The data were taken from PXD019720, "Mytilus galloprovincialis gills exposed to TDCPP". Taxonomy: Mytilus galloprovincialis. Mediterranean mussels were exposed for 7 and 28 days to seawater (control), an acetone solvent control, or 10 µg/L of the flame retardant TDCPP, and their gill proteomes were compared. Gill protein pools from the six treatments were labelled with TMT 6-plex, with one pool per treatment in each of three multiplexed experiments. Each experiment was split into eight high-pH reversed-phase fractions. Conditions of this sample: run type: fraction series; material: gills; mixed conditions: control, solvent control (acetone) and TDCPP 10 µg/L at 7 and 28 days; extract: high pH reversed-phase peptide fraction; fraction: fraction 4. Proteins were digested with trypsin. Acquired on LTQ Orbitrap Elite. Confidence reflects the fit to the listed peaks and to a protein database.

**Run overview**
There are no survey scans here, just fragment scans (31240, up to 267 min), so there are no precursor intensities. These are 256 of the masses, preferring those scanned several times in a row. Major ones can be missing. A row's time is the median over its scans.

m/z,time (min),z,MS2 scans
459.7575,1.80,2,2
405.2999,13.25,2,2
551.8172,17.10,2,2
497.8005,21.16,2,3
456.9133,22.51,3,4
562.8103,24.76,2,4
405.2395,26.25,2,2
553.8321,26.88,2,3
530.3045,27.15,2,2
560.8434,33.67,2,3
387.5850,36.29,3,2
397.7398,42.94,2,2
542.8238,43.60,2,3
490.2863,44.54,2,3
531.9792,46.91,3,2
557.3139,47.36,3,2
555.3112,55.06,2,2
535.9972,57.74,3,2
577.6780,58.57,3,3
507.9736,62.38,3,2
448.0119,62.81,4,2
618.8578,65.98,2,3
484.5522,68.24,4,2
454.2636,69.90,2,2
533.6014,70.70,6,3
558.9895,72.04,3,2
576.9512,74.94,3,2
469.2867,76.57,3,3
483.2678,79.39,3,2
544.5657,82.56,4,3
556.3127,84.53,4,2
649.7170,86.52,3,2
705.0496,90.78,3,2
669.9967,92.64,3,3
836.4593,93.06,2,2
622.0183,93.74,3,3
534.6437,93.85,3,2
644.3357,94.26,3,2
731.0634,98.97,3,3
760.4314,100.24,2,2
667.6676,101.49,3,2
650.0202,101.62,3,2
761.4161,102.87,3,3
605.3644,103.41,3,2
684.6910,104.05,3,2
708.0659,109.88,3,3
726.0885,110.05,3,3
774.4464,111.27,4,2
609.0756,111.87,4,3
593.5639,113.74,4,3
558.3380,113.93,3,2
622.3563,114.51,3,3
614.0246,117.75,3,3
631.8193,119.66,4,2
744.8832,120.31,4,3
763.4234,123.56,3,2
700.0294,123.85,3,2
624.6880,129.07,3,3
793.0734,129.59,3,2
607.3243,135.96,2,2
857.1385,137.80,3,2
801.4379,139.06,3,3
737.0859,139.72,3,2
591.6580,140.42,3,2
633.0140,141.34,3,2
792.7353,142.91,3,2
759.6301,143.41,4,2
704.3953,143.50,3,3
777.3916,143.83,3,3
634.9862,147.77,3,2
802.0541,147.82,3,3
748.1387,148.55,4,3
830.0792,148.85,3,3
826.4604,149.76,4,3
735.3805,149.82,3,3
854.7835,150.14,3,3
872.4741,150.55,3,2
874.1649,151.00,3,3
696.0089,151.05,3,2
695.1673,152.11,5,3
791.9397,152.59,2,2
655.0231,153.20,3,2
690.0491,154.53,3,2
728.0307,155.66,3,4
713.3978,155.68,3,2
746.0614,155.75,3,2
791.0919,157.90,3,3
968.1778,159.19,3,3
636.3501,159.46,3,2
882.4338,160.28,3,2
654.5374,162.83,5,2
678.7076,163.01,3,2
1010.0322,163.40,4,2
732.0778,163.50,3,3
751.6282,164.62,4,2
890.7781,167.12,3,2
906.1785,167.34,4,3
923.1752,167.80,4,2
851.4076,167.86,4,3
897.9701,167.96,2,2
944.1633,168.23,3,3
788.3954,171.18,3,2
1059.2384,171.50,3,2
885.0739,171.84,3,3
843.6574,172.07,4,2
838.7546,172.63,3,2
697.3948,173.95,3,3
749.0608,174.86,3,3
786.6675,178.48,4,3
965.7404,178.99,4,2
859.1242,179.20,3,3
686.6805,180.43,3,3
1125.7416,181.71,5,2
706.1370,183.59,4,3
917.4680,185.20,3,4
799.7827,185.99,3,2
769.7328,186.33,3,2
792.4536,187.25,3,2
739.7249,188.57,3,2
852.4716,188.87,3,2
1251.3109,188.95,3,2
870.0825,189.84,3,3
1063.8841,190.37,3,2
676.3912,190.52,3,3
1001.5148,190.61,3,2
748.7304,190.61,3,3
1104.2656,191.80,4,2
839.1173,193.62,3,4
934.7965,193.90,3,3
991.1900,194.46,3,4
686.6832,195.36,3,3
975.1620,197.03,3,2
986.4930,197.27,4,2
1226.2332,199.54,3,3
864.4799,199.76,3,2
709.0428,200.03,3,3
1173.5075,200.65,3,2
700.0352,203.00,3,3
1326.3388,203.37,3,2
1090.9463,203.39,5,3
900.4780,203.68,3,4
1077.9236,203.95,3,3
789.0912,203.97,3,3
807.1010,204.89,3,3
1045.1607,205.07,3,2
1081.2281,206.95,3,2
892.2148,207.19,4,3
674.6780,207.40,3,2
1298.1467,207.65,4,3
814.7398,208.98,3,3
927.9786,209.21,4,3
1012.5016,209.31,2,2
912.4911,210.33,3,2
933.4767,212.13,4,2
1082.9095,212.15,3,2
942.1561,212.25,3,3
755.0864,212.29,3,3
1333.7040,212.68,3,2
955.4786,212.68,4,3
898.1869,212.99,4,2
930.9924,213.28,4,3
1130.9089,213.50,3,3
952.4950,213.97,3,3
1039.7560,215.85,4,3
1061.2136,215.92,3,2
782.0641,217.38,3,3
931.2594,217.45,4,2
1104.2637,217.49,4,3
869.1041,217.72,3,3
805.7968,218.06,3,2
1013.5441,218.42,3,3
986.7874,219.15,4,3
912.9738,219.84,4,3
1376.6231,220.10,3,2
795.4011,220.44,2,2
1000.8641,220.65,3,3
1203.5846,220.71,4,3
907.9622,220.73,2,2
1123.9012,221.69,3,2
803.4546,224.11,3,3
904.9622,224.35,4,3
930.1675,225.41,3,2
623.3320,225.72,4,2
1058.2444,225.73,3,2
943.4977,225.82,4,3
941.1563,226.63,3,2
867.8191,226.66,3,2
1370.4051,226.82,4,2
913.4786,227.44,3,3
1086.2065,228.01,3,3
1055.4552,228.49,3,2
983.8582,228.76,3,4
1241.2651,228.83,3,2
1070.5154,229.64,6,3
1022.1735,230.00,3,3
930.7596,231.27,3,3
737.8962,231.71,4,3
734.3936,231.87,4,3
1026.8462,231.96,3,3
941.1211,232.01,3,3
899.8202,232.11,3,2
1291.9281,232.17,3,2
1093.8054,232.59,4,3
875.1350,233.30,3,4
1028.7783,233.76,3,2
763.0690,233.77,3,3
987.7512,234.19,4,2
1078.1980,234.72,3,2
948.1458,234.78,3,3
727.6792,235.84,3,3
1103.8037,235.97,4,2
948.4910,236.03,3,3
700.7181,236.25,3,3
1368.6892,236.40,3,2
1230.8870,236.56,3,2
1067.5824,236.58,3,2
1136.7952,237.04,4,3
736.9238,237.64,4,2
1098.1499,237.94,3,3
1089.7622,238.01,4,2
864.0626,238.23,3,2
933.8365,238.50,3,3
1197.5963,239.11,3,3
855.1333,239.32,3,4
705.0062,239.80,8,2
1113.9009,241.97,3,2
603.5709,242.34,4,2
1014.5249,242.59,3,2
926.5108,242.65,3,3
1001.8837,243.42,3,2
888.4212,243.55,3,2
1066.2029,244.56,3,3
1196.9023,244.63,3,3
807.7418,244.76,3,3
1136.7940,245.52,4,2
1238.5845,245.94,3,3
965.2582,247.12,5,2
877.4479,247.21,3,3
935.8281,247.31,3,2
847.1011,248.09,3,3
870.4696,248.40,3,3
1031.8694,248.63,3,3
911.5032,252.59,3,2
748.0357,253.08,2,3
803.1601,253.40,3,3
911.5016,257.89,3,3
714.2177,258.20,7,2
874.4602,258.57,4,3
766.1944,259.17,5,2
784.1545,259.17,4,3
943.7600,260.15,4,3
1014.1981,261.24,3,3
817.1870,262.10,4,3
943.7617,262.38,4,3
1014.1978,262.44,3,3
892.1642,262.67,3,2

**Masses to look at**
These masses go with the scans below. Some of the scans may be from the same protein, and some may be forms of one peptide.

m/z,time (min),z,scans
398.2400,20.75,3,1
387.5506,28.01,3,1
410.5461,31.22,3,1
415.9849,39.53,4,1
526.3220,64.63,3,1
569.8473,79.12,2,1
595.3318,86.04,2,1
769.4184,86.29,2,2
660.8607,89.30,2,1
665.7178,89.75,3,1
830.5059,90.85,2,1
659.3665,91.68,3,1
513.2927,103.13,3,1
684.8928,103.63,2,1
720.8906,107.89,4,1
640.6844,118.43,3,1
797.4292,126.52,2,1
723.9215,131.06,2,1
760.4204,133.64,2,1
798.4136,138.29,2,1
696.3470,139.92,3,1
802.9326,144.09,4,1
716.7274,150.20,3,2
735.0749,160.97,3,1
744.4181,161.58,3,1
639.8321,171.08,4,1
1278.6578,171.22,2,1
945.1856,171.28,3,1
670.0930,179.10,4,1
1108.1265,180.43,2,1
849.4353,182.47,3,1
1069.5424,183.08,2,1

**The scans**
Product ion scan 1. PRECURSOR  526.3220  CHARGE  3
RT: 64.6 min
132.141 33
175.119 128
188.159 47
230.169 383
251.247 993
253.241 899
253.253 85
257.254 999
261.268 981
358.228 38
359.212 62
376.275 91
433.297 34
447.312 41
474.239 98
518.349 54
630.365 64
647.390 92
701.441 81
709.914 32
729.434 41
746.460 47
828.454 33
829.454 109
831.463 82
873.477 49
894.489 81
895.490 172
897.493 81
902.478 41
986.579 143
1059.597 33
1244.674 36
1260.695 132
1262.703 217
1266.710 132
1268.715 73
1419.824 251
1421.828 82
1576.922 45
Peak annotations: 376.275: y1 | 447.312: y2 | 518.349: y3 | 647.390: y4 | 746.460: y5 | 359.212: b1 | 474.239: b2 | 1059.597: b5 | 630.365: y4-NH3 | 729.434: y5-NH3 | 230.169: whole tag
Top candidate: (tmt)-EDK(tmt)VEAAK(tmt) (good)

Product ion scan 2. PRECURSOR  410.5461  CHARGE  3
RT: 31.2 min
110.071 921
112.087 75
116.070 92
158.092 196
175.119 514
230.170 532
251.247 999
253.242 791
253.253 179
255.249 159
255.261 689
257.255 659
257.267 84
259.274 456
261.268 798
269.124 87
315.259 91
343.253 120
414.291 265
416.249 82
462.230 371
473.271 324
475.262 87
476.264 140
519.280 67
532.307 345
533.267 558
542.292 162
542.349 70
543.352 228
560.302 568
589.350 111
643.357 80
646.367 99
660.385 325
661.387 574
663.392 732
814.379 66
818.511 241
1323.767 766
Peak annotations: 175.119: y1 | 462.230: y4 | 533.267: y5 | 814.379: y8 | 416.249: b1 | 473.271: b2 | 560.302: b3 | 158.092: y1-NH3 | 542.292: b3-H2O | 532.307: a3 | 110.071: H immonium | 112.087: R-NH3 immonium | 230.170: whole tag
Top candidate: (tmt)-WGSHAGTER (firm)

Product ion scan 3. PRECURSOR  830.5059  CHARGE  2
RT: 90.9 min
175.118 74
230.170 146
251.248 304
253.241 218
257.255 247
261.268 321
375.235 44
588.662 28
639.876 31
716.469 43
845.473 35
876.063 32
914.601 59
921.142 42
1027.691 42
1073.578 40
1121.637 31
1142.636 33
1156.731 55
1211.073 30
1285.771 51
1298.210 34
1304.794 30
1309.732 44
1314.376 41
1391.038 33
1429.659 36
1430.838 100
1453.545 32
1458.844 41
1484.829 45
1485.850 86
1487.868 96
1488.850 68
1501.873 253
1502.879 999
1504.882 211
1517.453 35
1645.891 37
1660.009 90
Peak annotations: 175.118: y1 | 375.235: y3 | 845.473: y7 | 1073.578: y9 | 716.469: b2 | 914.601: b4 | 1027.691: b5 | 1156.731: b6 | 1285.771: b7 | 1660.009: parent | 230.170: whole tag
Top candidate: (tmt)-K(tmt)EVVIEETVR (good)

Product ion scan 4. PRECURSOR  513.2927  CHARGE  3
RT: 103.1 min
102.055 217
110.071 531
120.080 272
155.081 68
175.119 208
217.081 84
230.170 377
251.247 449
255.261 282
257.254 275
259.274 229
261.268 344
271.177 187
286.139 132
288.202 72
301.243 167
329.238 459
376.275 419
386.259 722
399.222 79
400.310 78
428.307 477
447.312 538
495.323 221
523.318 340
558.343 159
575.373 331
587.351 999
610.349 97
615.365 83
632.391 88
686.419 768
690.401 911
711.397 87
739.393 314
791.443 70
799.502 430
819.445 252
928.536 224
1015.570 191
Peak annotations: 376.275: y1 | 447.312: y2 | 632.391: y4 | 329.238: b1 | 428.307: b2 | 575.373: b3 | 690.401: b4 | 819.445: b5 | 558.343: y3-NH3 | 615.365: y4-NH3 | 301.243: a1 | 400.310: a2 | 791.443: a5 | 102.055: E immonium | 120.080: F immonium | 230.170: whole tag
Top candidate: (tmt)-VVFDESGQAK(tmt) (firm)

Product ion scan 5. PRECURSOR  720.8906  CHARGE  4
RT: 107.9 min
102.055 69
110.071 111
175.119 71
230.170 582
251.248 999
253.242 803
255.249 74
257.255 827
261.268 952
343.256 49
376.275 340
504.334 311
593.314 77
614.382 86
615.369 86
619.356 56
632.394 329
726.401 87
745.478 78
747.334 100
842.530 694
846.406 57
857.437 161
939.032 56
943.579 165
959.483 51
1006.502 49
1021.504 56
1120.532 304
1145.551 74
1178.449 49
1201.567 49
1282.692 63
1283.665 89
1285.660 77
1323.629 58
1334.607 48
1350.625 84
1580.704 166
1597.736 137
Peak annotations: 376.275: y1 | 504.334: y2 | 632.394: y3 | 745.478: y4 | 842.530: y5 | 943.579: y6 | 343.256: b1 | 614.382: b3 | 1120.532: b7 | 1350.625: b9 | 1580.704: b11 | 615.369: y3-NH3 | 726.401: b4-NH3 | 857.437: b5-NH3 | 102.055: E immonium | 230.170: whole tag
Top candidate: (tmt)-IRDEMMDTETEK(tmt)TPLQQK(tmt) (firm)

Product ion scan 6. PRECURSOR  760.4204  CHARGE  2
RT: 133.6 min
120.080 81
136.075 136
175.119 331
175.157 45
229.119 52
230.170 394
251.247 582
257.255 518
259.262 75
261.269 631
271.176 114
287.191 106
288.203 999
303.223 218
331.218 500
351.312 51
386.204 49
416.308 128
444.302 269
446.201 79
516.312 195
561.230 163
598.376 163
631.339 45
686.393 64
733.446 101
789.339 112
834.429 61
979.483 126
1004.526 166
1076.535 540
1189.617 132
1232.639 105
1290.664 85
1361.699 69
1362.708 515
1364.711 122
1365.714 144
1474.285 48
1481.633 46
Peak annotations: 175.119: y1 | 288.203: y2 | 516.312: y4 | 631.339: y5 | 979.483: y8 | 1076.535: y9 | 1189.617: y10 | 331.218: b1 | 444.302: b2 | 598.376: b4 | 1004.526: b7 | 1232.639: b9 | 271.176: y2-NH3 | 386.204: y3-NH3 | 303.223: a1 | 416.308: a2 | 229.119: DI internal | 446.201: PGYQ internal | 561.230: PGYQD internal | 136.075: Y immonium | 230.170: whole tag
Top candidate: (tmt)-TLPGYQDIDLR (firm)

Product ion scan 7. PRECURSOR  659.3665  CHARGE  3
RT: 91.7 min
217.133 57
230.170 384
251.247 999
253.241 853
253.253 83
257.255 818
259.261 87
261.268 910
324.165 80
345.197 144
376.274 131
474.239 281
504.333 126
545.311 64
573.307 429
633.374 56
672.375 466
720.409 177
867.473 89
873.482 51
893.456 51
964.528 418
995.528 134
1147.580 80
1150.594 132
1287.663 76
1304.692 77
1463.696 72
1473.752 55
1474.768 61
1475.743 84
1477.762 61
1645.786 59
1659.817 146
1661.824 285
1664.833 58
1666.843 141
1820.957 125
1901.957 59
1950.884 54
Peak annotations: 376.274: y1 | 504.333: y2 | 633.374: y3 | 720.409: y4 | 867.473: y5 | 964.528: y6 | 345.197: b1 | 474.239: b2 | 573.307: b3 | 672.375: b4 | 995.528: b7-NH3 | 545.311: a3 | 230.170: whole tag
Top candidate: (tmt)-DEVVPSRPFSEQK(tmt) (firm)

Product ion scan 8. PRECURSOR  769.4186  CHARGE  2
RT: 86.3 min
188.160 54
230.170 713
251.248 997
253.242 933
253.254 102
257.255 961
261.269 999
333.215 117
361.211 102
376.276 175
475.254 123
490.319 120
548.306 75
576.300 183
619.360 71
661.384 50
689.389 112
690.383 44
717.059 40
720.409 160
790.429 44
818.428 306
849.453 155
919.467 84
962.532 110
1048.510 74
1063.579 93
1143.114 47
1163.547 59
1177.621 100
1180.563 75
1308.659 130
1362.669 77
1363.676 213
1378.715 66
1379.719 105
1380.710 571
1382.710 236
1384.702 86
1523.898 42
Peak annotations: 376.276: y1 | 490.319: y2 | 619.360: y3 | 720.409: y4 | 849.453: y5 | 962.532: y6 | 1063.579: y7 | 1177.621: y8 | 361.211: b1 | 475.254: b2 | 576.300: b3 | 689.389: b4 | 818.428: b5 | 919.467: b6 | 1048.510: b7 | 333.215: a1 | 548.306: a3 | 790.429: a5 | 230.170: whole tag
Top candidate: (tmt)-MNTLETENK(tmt) (firm)

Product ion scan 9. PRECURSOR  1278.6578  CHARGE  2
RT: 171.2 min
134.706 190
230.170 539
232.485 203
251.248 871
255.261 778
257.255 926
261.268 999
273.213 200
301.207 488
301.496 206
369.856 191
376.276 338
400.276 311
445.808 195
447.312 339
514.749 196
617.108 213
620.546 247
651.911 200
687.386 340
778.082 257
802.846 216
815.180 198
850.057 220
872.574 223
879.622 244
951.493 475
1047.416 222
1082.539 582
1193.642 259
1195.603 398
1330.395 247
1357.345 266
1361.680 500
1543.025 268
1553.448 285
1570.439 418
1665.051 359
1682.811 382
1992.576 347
Peak annotations: 376.276: y1 | 447.312: y2 | 1361.680: y9 | 301.207: b1 | 400.276: b2 | 687.386: b5 | 951.493: b7 | 1082.539: b8 | 273.213: a1 | 230.170: whole tag
Top candidate: (tmt)-AVTGETYMLNQDEELWAK(tmt) (good)

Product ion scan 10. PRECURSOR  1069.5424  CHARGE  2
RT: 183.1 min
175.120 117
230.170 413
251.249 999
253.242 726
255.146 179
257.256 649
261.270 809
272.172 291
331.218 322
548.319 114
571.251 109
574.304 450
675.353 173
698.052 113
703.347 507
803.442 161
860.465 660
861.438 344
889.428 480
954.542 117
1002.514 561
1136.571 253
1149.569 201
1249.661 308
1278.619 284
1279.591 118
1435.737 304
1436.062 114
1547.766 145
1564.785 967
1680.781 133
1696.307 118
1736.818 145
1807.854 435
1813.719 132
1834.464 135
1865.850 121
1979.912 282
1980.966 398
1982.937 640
Peak annotations: 175.120: y1 | 272.172: y2 | 548.319: y4 | 803.442: y7 | 860.465: y8 | 1136.571: y10 | 1249.661: y11 | 1435.737: y12 | 1564.785: y13 | 1736.818: y15 | 1807.854: y16 | 331.218: b1 | 574.304: b4 | 703.347: b5 | 889.428: b6 | 1002.514: b7 | 1149.569: b8 | 1278.619: b9 | 255.146: y2-NH3 | 1547.766: y13-NH3 | 675.353: a5 | 861.438: a6 | 230.170: whole tag
Top candidate: (tmt)-TAGDEWLFEGPGTYIPR (firm)

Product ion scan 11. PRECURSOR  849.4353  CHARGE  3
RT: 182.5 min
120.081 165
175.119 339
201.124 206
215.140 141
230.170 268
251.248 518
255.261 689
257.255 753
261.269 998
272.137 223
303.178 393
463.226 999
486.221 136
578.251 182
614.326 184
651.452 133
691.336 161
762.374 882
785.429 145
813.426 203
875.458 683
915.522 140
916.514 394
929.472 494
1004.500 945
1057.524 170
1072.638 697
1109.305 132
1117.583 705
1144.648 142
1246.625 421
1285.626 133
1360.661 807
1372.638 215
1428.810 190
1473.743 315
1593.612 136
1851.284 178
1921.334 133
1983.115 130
Peak annotations: 175.119: y1 | 303.178: y2 | 614.326: y5 | 929.472: y8 | 1057.524: y9 | 1285.626: y11 | 813.426: b7 | 785.429: a7 | 120.081: F immonium
Top candidate: FPQNNLVFTSIDIQSVEPVDQR (good)

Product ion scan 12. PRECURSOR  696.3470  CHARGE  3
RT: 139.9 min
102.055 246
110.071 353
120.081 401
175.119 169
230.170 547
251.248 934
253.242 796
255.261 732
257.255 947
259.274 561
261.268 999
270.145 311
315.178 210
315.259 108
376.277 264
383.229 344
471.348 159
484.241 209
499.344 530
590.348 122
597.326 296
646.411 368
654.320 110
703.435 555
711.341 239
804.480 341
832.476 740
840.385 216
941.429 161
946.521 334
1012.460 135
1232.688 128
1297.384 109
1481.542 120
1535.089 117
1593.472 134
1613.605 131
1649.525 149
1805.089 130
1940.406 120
Peak annotations: 175.119: y1 | 654.320: y6 | 711.341: y7 | 840.385: y8 | 941.429: y9 | 1012.460: y10 | 499.344: b3 | 646.411: b4 | 703.435: b5 | 832.476: b6 | 946.521: b7 | 315.178: y3-H2O | 315.259: a1 | 471.348: a3 | 804.480: a6 | 102.055: E immonium | 120.081: F immonium | 230.170: whole tag
Top candidate: (tmt)-IGVFGENEATEGSSFTGR (firm)

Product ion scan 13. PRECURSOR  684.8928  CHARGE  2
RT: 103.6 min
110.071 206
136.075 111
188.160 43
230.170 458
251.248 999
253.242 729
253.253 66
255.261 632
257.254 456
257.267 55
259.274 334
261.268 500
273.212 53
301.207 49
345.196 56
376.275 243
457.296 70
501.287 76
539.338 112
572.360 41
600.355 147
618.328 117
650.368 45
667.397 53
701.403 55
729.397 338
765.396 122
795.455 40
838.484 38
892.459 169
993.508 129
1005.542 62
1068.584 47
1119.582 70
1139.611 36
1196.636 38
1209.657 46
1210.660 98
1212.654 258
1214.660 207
Peak annotations: 376.275: y1 | 838.484: y5 | 1068.584: y7 | 301.207: b1 | 618.328: b4 | 765.396: b5 | 993.508: b7 | 273.212: a1 | 230.170: whole tag
Top candidate: (tmt)-ATESFIDK(tmt) (good)

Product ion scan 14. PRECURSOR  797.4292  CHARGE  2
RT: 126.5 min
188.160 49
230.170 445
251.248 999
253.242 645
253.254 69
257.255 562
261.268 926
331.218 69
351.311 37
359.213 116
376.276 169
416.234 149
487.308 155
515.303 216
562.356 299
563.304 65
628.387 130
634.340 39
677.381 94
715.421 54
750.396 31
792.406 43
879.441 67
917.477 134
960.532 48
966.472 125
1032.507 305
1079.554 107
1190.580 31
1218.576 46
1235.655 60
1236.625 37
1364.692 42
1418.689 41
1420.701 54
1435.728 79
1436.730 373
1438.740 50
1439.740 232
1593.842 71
Peak annotations: 376.276: y1 | 562.356: y2 | 677.381: y3 | 792.406: y4 | 879.441: y5 | 966.472: y6 | 1079.554: y7 | 1235.655: y9 | 359.213: b1 | 416.234: b2 | 515.303: b3 | 628.387: b4 | 715.421: b5 | 917.477: b7 | 1032.507: b8 | 1218.576: b9 | 331.218: a1 | 487.308: a3 | 230.170: whole tag
Top candidate: (tmt)-EGVLSSDDWK(tmt) (firm)

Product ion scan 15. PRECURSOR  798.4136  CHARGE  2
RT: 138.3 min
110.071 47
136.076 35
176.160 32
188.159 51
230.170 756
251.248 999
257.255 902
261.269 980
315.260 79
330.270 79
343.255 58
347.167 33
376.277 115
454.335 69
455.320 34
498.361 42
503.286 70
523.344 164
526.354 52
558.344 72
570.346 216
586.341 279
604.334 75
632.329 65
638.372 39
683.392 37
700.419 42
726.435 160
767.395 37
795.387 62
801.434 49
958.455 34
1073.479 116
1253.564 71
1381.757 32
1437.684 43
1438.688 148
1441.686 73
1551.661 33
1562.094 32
Peak annotations: 376.277: y1 | 523.344: y2 | 638.372: y3 | 801.434: y4 | 1253.564: y7 | 343.255: b1 | 503.286: b2 | 632.329: b3 | 795.387: b4 | 958.455: b5 | 1073.479: b6 | 315.260: a1 | 604.334: a3 | 767.395: a4 | 136.076: Y immonium | 230.170: whole tag
Top candidate: (tmt)-IC(cam)EYYDFK(tmt) (firm)

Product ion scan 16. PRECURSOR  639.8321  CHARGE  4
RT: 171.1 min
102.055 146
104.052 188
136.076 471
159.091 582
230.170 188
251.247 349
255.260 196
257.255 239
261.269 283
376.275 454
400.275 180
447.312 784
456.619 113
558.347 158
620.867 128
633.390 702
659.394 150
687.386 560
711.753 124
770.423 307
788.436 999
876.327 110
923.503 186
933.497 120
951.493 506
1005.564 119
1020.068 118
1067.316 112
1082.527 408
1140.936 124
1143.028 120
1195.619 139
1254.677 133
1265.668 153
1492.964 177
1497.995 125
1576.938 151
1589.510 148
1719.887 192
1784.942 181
Same neutral mass as scan 9, at another charge and at about the same time. Shared peaks include that scan's b2, b5, b7, b8, y1 and y2.
Peak annotations: 376.275: y1 | 447.312: y2 | 633.390: y3 | 400.275: b2 | 558.347: b4 | 687.386: b5 | 788.436: b6 | 951.493: b7 | 1082.527: b8 | 1195.619: b9 | 770.423: b6-H2O | 933.497: b7-H2O | 659.394: a5 | 923.503: a7 | 102.055: E immonium | 104.052: M immonium | 136.076: Y immonium | 159.091: W immonium | 230.170: whole tag
Top candidate: (tmt)-AVTGETYMLNQDEELWAK(tmt) (firm)

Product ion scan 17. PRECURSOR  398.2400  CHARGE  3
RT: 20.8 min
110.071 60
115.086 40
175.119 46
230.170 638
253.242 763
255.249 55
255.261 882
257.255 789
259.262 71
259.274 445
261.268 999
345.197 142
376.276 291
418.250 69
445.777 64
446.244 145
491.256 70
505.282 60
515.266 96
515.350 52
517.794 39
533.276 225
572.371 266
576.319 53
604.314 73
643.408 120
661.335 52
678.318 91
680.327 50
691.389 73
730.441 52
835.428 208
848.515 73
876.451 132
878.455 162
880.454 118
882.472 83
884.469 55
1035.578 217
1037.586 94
Peak annotations: 376.276: y1 | 848.515: y6 | 345.197: b1 | 446.244: b2 | 533.276: b3 | 604.314: b4 | 661.335: b5 | 515.350: y2-NH3 | 572.371: y3-NH3 | 643.408: y4-NH3 | 730.441: y5-NH3 | 515.266: b3-H2O | 418.250: a2 | 505.282: a3 | 576.319: a4 | 230.170: whole tag
Top candidate: (tmt)-DTSAGRK(tmt) (firm)

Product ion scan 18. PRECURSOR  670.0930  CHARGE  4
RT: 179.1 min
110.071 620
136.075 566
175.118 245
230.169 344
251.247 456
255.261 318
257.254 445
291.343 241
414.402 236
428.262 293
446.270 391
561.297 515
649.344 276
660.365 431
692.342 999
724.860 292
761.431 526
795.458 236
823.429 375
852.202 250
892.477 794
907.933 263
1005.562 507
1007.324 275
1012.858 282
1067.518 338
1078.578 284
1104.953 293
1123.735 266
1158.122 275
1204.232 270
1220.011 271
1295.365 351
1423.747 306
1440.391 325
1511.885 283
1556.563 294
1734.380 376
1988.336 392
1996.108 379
Peak annotations: 175.118: y1 | 446.270: y4 | 561.297: y5 | 660.365: y6 | 823.429: y7 | 761.431: b5 | 892.477: b6 | 1005.562: b7 | 428.262: y4-H2O | 692.342: b11-H2O^2 | 110.071: H immonium | 136.075: Y immonium | 230.169: whole tag
Top candidate: (tmt)-FVDGLMIHSGDPINEYVDTAVR (good)

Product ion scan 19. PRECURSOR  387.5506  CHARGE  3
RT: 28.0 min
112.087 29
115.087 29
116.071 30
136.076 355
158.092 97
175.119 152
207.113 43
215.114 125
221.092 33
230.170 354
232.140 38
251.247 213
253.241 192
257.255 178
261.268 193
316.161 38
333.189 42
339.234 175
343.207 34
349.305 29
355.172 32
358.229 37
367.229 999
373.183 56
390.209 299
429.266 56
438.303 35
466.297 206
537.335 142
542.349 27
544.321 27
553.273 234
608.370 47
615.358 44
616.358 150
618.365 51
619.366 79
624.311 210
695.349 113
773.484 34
Peak annotations: 175.119: y1 | 232.140: y2 | 333.189: y3 | 390.209: y4 | 553.273: y5 | 624.311: y6 | 695.349: y7 | 367.229: b1 | 466.297: b2 | 537.335: b3 | 608.370: b4 | 158.092: y1-NH3 | 215.114: y2-NH3 | 316.161: y3-NH3 | 373.183: y4-NH3 | 339.234: a1 | 438.303: a2 | 221.092: YG internal | 112.087: R-NH3 immonium | 136.076: Y immonium | 230.170: whole tag
Top candidate: (tmt)-HVAAYGTGR (firm)

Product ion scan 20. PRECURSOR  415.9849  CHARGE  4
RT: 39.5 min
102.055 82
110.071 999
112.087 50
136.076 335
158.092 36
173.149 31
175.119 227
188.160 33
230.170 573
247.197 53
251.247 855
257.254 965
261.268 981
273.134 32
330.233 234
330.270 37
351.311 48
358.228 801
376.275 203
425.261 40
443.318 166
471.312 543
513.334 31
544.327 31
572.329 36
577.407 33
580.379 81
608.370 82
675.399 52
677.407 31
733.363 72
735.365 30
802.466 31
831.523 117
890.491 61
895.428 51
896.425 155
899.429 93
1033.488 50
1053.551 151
Peak annotations: 175.119: y1 | 890.491: y5 | 1053.551: y6 | 358.228: b1 | 471.312: b2 | 608.370: b3 | 158.092: y1-NH3 | 330.233: a1 | 443.318: a2 | 580.379: a3 | 102.055: E immonium | 110.071: H immonium | 112.087: R-NH3 immonium | 136.076: Y immonium | 230.170: whole tag
Top candidate: (tmt)-QLHYNDK(tmt)ER (firm)

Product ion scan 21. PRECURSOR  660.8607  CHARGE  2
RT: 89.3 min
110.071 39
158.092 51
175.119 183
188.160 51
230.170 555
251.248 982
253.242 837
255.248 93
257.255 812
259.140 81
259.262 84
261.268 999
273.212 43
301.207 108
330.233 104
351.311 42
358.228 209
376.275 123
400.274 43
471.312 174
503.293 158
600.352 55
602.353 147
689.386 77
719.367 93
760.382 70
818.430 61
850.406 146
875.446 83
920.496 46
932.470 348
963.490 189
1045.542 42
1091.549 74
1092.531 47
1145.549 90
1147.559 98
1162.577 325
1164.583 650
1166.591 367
Peak annotations: 175.119: y1 | 503.293: y5 | 719.367: y7 | 850.406: y8 | 963.490: y9 | 358.228: b1 | 471.312: b2 | 602.353: b3 | 689.386: b4 | 818.430: b5 | 875.446: b6 | 932.470: b7 | 158.092: y1-NH3 | 259.140: y2-NH3 | 330.233: a1 | 230.170: whole tag
Top candidate: (tmt)-QLMSEGGLTR (firm)

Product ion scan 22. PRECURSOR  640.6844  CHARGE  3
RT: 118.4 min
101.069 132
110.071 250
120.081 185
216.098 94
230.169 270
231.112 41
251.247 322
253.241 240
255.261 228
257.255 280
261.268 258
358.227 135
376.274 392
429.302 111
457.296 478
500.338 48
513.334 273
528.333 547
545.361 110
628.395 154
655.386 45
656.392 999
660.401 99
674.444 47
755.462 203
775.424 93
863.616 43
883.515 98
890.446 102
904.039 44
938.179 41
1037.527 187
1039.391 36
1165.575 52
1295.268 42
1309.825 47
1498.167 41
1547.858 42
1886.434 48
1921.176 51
Peak annotations: 376.274: y1 | 513.334: y2 | 660.401: y3 | 775.424: y4 | 890.446: y5 | 1037.527: y6 | 1165.575: y7 | 358.227: b2 | 457.296: b3 | 528.333: b4 | 656.392: b5 | 755.462: b6 | 883.515: b7 | 429.302: a3 | 500.338: a4 | 628.395: a5 | 101.069: Q immonium | 110.071: H immonium | 120.081: F immonium | 230.169: whole tag
Top candidate: (tmt)-GAVAQVQFDDFHK(tmt) (firm)

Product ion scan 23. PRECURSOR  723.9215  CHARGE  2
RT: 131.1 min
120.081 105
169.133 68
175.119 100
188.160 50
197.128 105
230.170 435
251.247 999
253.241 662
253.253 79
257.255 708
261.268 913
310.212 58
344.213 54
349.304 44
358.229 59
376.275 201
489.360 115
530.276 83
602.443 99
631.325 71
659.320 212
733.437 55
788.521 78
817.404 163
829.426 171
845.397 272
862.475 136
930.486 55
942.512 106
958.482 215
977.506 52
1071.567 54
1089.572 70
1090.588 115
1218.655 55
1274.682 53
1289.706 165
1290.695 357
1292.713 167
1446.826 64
Peak annotations: 376.275: y1 | 489.360: y2 | 602.443: y3 | 788.521: y4 | 344.213: b1 | 530.276: b3 | 659.320: b4 | 845.397: b5 | 958.482: b6 | 1071.567: b7 | 631.325: a4 | 817.404: a5 | 930.486: a6 | 1446.826: parent | 230.170: whole tag
Top candidate: (tmt)-NGEEWLIK(tmt) (firm)

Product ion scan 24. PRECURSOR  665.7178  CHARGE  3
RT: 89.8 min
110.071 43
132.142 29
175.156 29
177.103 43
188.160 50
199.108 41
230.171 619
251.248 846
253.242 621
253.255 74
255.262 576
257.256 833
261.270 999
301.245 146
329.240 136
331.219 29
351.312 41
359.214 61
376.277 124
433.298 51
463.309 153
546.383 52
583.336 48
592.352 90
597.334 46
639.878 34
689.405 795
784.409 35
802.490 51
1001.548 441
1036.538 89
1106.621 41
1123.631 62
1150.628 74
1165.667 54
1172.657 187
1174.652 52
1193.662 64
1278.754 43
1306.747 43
Peak annotations: 376.277: y1 | 463.309: y2 | 592.352: y3 | 689.405: y4 | 802.490: y5 | 359.214: b1 | 1106.621: b5 | 1193.662: b6 | 597.334: b6^2 | 1306.747: b7 | 331.219: a1 | 1165.667: a6 | 1278.754: a7 | 230.171: whole tag
Top candidate: (tmt)-EFK(tmt)ENSIPESK(tmt) (firm)

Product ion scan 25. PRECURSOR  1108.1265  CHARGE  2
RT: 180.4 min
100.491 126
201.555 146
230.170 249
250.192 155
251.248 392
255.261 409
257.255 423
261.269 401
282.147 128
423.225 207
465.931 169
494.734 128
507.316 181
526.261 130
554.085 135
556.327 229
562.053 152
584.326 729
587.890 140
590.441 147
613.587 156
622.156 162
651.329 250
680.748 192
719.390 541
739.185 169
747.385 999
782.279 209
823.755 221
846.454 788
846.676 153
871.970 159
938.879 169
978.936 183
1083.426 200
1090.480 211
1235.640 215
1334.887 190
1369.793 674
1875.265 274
Peak annotations: 507.316: y2 | 1369.793: y10 | 584.326: b4 | 747.385: b5 | 846.454: b6 | 556.327: a4 | 719.390: a5 | 423.225: PPVE internal | 651.329: PPVEVE internal | 230.170: whole tag
Top candidate: (tmt)-GPAEYVPPVEVEVIMK(tmt) (good)

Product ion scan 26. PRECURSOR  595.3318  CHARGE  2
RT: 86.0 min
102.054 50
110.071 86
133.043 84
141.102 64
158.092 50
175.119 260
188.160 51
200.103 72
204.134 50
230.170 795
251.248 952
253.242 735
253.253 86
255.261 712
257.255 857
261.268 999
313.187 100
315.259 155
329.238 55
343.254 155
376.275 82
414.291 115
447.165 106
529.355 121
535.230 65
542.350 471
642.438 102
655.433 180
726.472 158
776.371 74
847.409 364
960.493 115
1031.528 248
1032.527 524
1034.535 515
Peak annotations: 175.119: y1 | 535.230: y4 | 776.371: y6 | 847.409: y7 | 343.254: b1 | 414.291: b2 | 542.350: b3 | 655.433: b4 | 726.472: b5 | 158.092: y1-NH3 | 447.165: y3-NH3 | 315.259: a1 | 313.187: AQL internal | 102.054: E immonium | 133.043: C(cam) immonium | 230.170: whole tag
Top candidate: (tmt)-IAQLAC(cam)ER (firm)

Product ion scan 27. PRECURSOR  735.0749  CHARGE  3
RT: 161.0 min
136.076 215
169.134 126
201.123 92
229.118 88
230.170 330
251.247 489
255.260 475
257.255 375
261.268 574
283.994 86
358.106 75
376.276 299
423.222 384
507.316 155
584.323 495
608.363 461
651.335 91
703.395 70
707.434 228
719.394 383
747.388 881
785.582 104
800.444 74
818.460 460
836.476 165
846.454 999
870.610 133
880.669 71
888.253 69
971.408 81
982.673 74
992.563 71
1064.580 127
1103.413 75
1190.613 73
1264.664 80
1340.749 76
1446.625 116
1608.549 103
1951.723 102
Peak annotations: 376.276: y1 | 507.316: y2 | 608.363: y3 | 707.434: y4 | 836.476: y5 | 1064.580: y7 | 584.323: b4 | 747.388: b5 | 846.454: b6 | 818.460: y5-H2O | 719.394: a5 | 201.123: VT internal | 229.118: VE internal | 423.222: PPVE internal | 651.335: PPVEVE internal | 136.076: Y immonium | 230.170: whole tag
Top candidate: (tmt)-GPAEYVPPVEVEVTMK(tmt) (firm)

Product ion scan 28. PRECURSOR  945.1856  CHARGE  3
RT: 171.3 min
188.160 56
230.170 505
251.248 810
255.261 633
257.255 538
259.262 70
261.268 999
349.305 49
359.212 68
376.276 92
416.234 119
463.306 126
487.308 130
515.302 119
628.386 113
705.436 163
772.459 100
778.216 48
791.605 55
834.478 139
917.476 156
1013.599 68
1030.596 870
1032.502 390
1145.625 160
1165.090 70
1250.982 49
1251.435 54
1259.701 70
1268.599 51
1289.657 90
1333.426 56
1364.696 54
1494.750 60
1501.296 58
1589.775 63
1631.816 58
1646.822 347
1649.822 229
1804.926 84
Against scan 14, the neutral mass is about 1239.69 Da heavier. Recurring here: that scan's b1, b2, b3, b4, b7, b8 and y1.
Peak annotations: 376.276: y1 | 463.306: y2 | 705.436: y4 | 834.478: y5 | 1030.596: y7 | 1145.625: y8 | 359.212: b1 | 416.234: b2 | 515.302: b3 | 628.386: b4 | 917.476: b7 | 1032.502: b8 | 487.308: a3 | 772.459: DWK(tmt)L internal | 230.170: whole tag
Top candidate: (tmt)-EGVLSSDDWK(tmt)LDPVELESK(tmt) (firm)

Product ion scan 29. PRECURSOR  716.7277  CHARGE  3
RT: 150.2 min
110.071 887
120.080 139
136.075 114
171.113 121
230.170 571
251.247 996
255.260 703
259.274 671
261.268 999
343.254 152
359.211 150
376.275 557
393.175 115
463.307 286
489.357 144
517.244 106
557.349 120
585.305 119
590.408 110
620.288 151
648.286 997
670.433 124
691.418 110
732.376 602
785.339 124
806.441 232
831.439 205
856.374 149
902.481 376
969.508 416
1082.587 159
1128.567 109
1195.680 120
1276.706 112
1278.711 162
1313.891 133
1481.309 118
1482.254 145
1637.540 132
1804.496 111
Peak annotations: 376.275: y1 | 489.357: y2 | 590.408: y3 | 359.211: b1 | 585.305: b3 | 732.376: b4 | 831.439: b5 | 902.481: b6 | 1128.567: b8 | 120.080: F immonium | 230.170: whole tag
Top candidate: (tmt)-EPEFVAPEPTTMTIK(tmt) (firm)

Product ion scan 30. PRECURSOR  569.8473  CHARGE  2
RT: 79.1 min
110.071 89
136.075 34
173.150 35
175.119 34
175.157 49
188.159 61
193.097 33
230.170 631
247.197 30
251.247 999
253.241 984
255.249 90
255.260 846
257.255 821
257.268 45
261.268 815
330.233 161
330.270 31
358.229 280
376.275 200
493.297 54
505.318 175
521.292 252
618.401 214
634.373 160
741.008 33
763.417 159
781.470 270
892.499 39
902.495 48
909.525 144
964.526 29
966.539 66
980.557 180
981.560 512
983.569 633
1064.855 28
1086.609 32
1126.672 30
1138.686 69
Peak annotations: none made
Top candidate: unidentified

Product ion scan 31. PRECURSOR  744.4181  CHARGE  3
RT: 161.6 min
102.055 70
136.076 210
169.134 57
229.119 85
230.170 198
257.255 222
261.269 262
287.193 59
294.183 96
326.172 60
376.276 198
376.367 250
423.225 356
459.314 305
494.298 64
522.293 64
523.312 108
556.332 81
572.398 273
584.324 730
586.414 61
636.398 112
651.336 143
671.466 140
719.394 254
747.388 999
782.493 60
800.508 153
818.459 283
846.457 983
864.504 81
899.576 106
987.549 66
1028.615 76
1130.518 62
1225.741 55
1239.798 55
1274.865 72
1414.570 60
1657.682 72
Against scan 25, the neutral mass is about 15.99 Da heavier. Shared peaks include that scan's b4, b5 and b6. Moved by the same mass: scan 25's y2 to 523.312.
Peak annotations: 376.276: y1 | 523.312: y2 | 636.398: y3 | 864.504: y5 | 287.193: b1 | 584.324: b4 | 747.388: b5 | 846.457: b6 | 459.314: y2-CH4SO | 572.398: y3-CH4SO | 671.466: y4-CH4SO | 800.508: y5-CH4SO | 899.576: y6-CH4SO | 1028.615: y7-CH4SO | 556.332: a4 | 719.394: a5 | 818.459: a6 | 229.119: VE internal | 294.183: VPP internal | 326.172: PVE internal | 423.225: PPVE internal | 522.293: PPVEV internal | 651.336: PPVEVE internal | 102.055: E immonium | 136.076: Y immonium | 230.170: whole tag
Top candidate: (tmt)-GPAEYVPPVEVEVIM(ox)K(tmt) (firm)

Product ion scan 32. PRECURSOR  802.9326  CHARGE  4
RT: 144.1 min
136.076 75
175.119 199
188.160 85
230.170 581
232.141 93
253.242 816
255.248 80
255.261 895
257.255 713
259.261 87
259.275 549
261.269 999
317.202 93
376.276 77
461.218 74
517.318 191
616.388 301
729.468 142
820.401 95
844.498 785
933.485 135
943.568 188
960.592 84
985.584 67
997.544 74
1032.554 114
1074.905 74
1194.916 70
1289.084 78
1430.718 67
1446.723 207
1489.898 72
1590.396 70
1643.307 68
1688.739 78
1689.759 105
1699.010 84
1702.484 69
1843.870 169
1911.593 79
Peak annotations: 175.119: y1 | 317.202: b1 | 517.318: b3 | 616.388: b4 | 729.468: b5 | 844.498: b6 | 943.568: b7 | 1446.723: y10-CH4SO | 230.170: whole tag
Top candidate: (tmt)-SSIVLDVK(tmt)PWDDETDM(ox)K(tmt)ELER (good)

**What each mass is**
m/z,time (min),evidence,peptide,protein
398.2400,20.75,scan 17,(tmt)-DTSAGRK(tmt),Large ribosomal subunit protein uL2 (A0A8B6C5C7)
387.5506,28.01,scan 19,(tmt)-HVAAYGTGR,Calcium-transporting ATPase (A0A8B6G4E0)
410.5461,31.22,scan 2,(tmt)-WGSHAGTER,Novel STAND NTPase 3 domain-containing protein (A0A8B6DXU5)
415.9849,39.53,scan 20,(tmt)-QLHYNDK(tmt)ER,Novel STAND NTPase 3 domain-containing protein (A0A8B6DXU5)
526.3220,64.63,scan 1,(tmt)-EDK(tmt)VEAAK(tmt),a variant or close relative of Major vault protein (A0A8B6C847)
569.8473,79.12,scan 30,unlabelled,-
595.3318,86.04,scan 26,(tmt)-IAQLAC(cam)ER,Uncharacterized protein (A0A8B6FYZ5)
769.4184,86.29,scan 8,(tmt)-MNTLETENK(tmt),Elongation factor 1-delta (A0A8B6E013)
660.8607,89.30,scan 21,(tmt)-QLMSEGGLTR,Uncharacterized protein (A0A8B6FYZ5)
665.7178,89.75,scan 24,(tmt)-EFK(tmt)ENSIPESK(tmt),Novel STAND NTPase 3 domain-containing protein (A0A8B6DXU5)
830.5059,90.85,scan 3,(tmt)-K(tmt)EVVIEETVR,Major vault protein (A0A8B6C847)
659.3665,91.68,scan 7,(tmt)-DEVVPSRPFSEQK(tmt),40S ribosomal protein S3 (A0A8B6DCE2)
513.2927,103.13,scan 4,(tmt)-VVFDESGQAK(tmt),Major vault protein (A0A8B6C847)
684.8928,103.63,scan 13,(tmt)-ATESFIDK(tmt),a variant or close relative of Major vault protein (A0A8B6C847)
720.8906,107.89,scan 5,(tmt)-IRDEMMDTETEK(tmt)TPLQQK(tmt),Calcium-transporting ATPase (A0A8B6G4E0)
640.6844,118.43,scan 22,(tmt)-GAVAQVQFDDFHK(tmt),Major vault protein (A0A8B6C847)
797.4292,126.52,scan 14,(tmt)-EGVLSSDDWK(tmt),Kynurenine---oxoglutarate transaminase / cysteine-S-conjugate beta-lyase / glutamine (A0A8B6CIR3)
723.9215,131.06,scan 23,(tmt)-NGEEWLIK(tmt),Major vault protein (A0A8B6C847)
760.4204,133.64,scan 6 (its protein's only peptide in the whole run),(tmt)-TLPGYQDIDLR,Biotin--protein ligase (A0A8B6EU44) (rests on one peptide)
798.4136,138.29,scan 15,(tmt)-IC(cam)EYYDFK(tmt),Novel STAND NTPase 3 domain-containing protein (A0A8B6DXU5)
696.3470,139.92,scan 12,(tmt)-IGVFGENEATEGSSFTGR,Calcium-transporting ATPase (A0A8B6G4E0)
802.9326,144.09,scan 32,(tmt)-SSIVLDVK(tmt)PWDDETDM(ox)K(tmt)ELER,Elongation factor 1-delta (A0A8B6E013)
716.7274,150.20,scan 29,(tmt)-EPEFVAPEPTTMTIK(tmt),cAMP-regulated phosphoprotein 19 (A0A8B6DBX6)
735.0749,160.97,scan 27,(tmt)-GPAEYVPPVEVEVTMK(tmt),a variant or close relative of Major vault protein (A0A8B6C847)
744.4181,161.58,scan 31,(tmt)-GPAEYVPPVEVEVIM(ox)K(tmt),Major vault protein (A0A8B6C847)
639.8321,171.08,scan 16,(tmt)-AVTGETYMLNQDEELWAK(tmt),Major vault protein (A0A8B6C847)
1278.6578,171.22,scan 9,(tmt)-AVTGETYMLNQDEELWAK(tmt),Major vault protein (A0A8B6C847)
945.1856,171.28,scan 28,(tmt)-EGVLSSDDWK(tmt)LDPVELESK(tmt),Kynurenine---oxoglutarate transaminase / cysteine-S-conjugate beta-lyase / glutamine (A0A8B6CIR3)
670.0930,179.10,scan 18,(tmt)-FVDGLMIHSGDPINEYVDTAVR,40S ribosomal protein S3 (A0A8B6DCE2)
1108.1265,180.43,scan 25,(tmt)-GPAEYVPPVEVEVIMK(tmt),Major vault protein (A0A8B6C847)
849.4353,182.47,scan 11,FPQNNLVFTSIDIQSVEPVDQR,Major vault protein (A0A8B6C847)
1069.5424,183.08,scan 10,(tmt)-TAGDEWLFEGPGTYIPR,Major vault protein (A0A8B6C847)

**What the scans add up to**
- Scans 1, 3, 4, 9, 10, 11, 13, 16, 22, 23, 25, 27 and 31: 11 peptides of Major vault protein (MGAL_10B062589, A0A8B6C847) or of its close relatives.
- Scans 2, 15, 20 and 24: 4 peptides of Novel STAND NTPase 3 domain-containing protein (MGAL_10B011578, A0A8B6DXU5). These scans cover residues 193-212, 325-332 and 751-759 of its 962 residues.
- Scans 5, 12 and 19: 3 peptides of Calcium-transporting ATPase (MGAL_10B034809, A0A8B6G4E0). These scans cover residues 235-252, 548-556 and 639-656 of its 1020 residues.
- Scans 7 and 18: 2 peptides of 40S ribosomal protein S3 (MGAL_10B073729, A0A8B6DCE2). These scans cover residues 154-175 and 217-229 of its 243 residues.
- Scans 8 and 32: 2 peptides of Elongation factor 1-delta (MGAL_10B031759, A0A8B6E013). These scans cover residues 79-87 and 175-195 of its 263 residues.
- Scans 14 and 28: 2 peptides of Kynurenine---oxoglutarate transaminase / cysteine-S-conjugate beta-lyase / glutamine (MGAL_10B066677, A0A8B6CIR3). These scans cover residues 228-246 of its 496 residues.
- Scans 21 and 26: 2 peptides of Uncharacterized protein (MGAL_10B059464, A0A8B6FYZ5). These scans cover residues 36-43 and 124-133 of its 155 residues.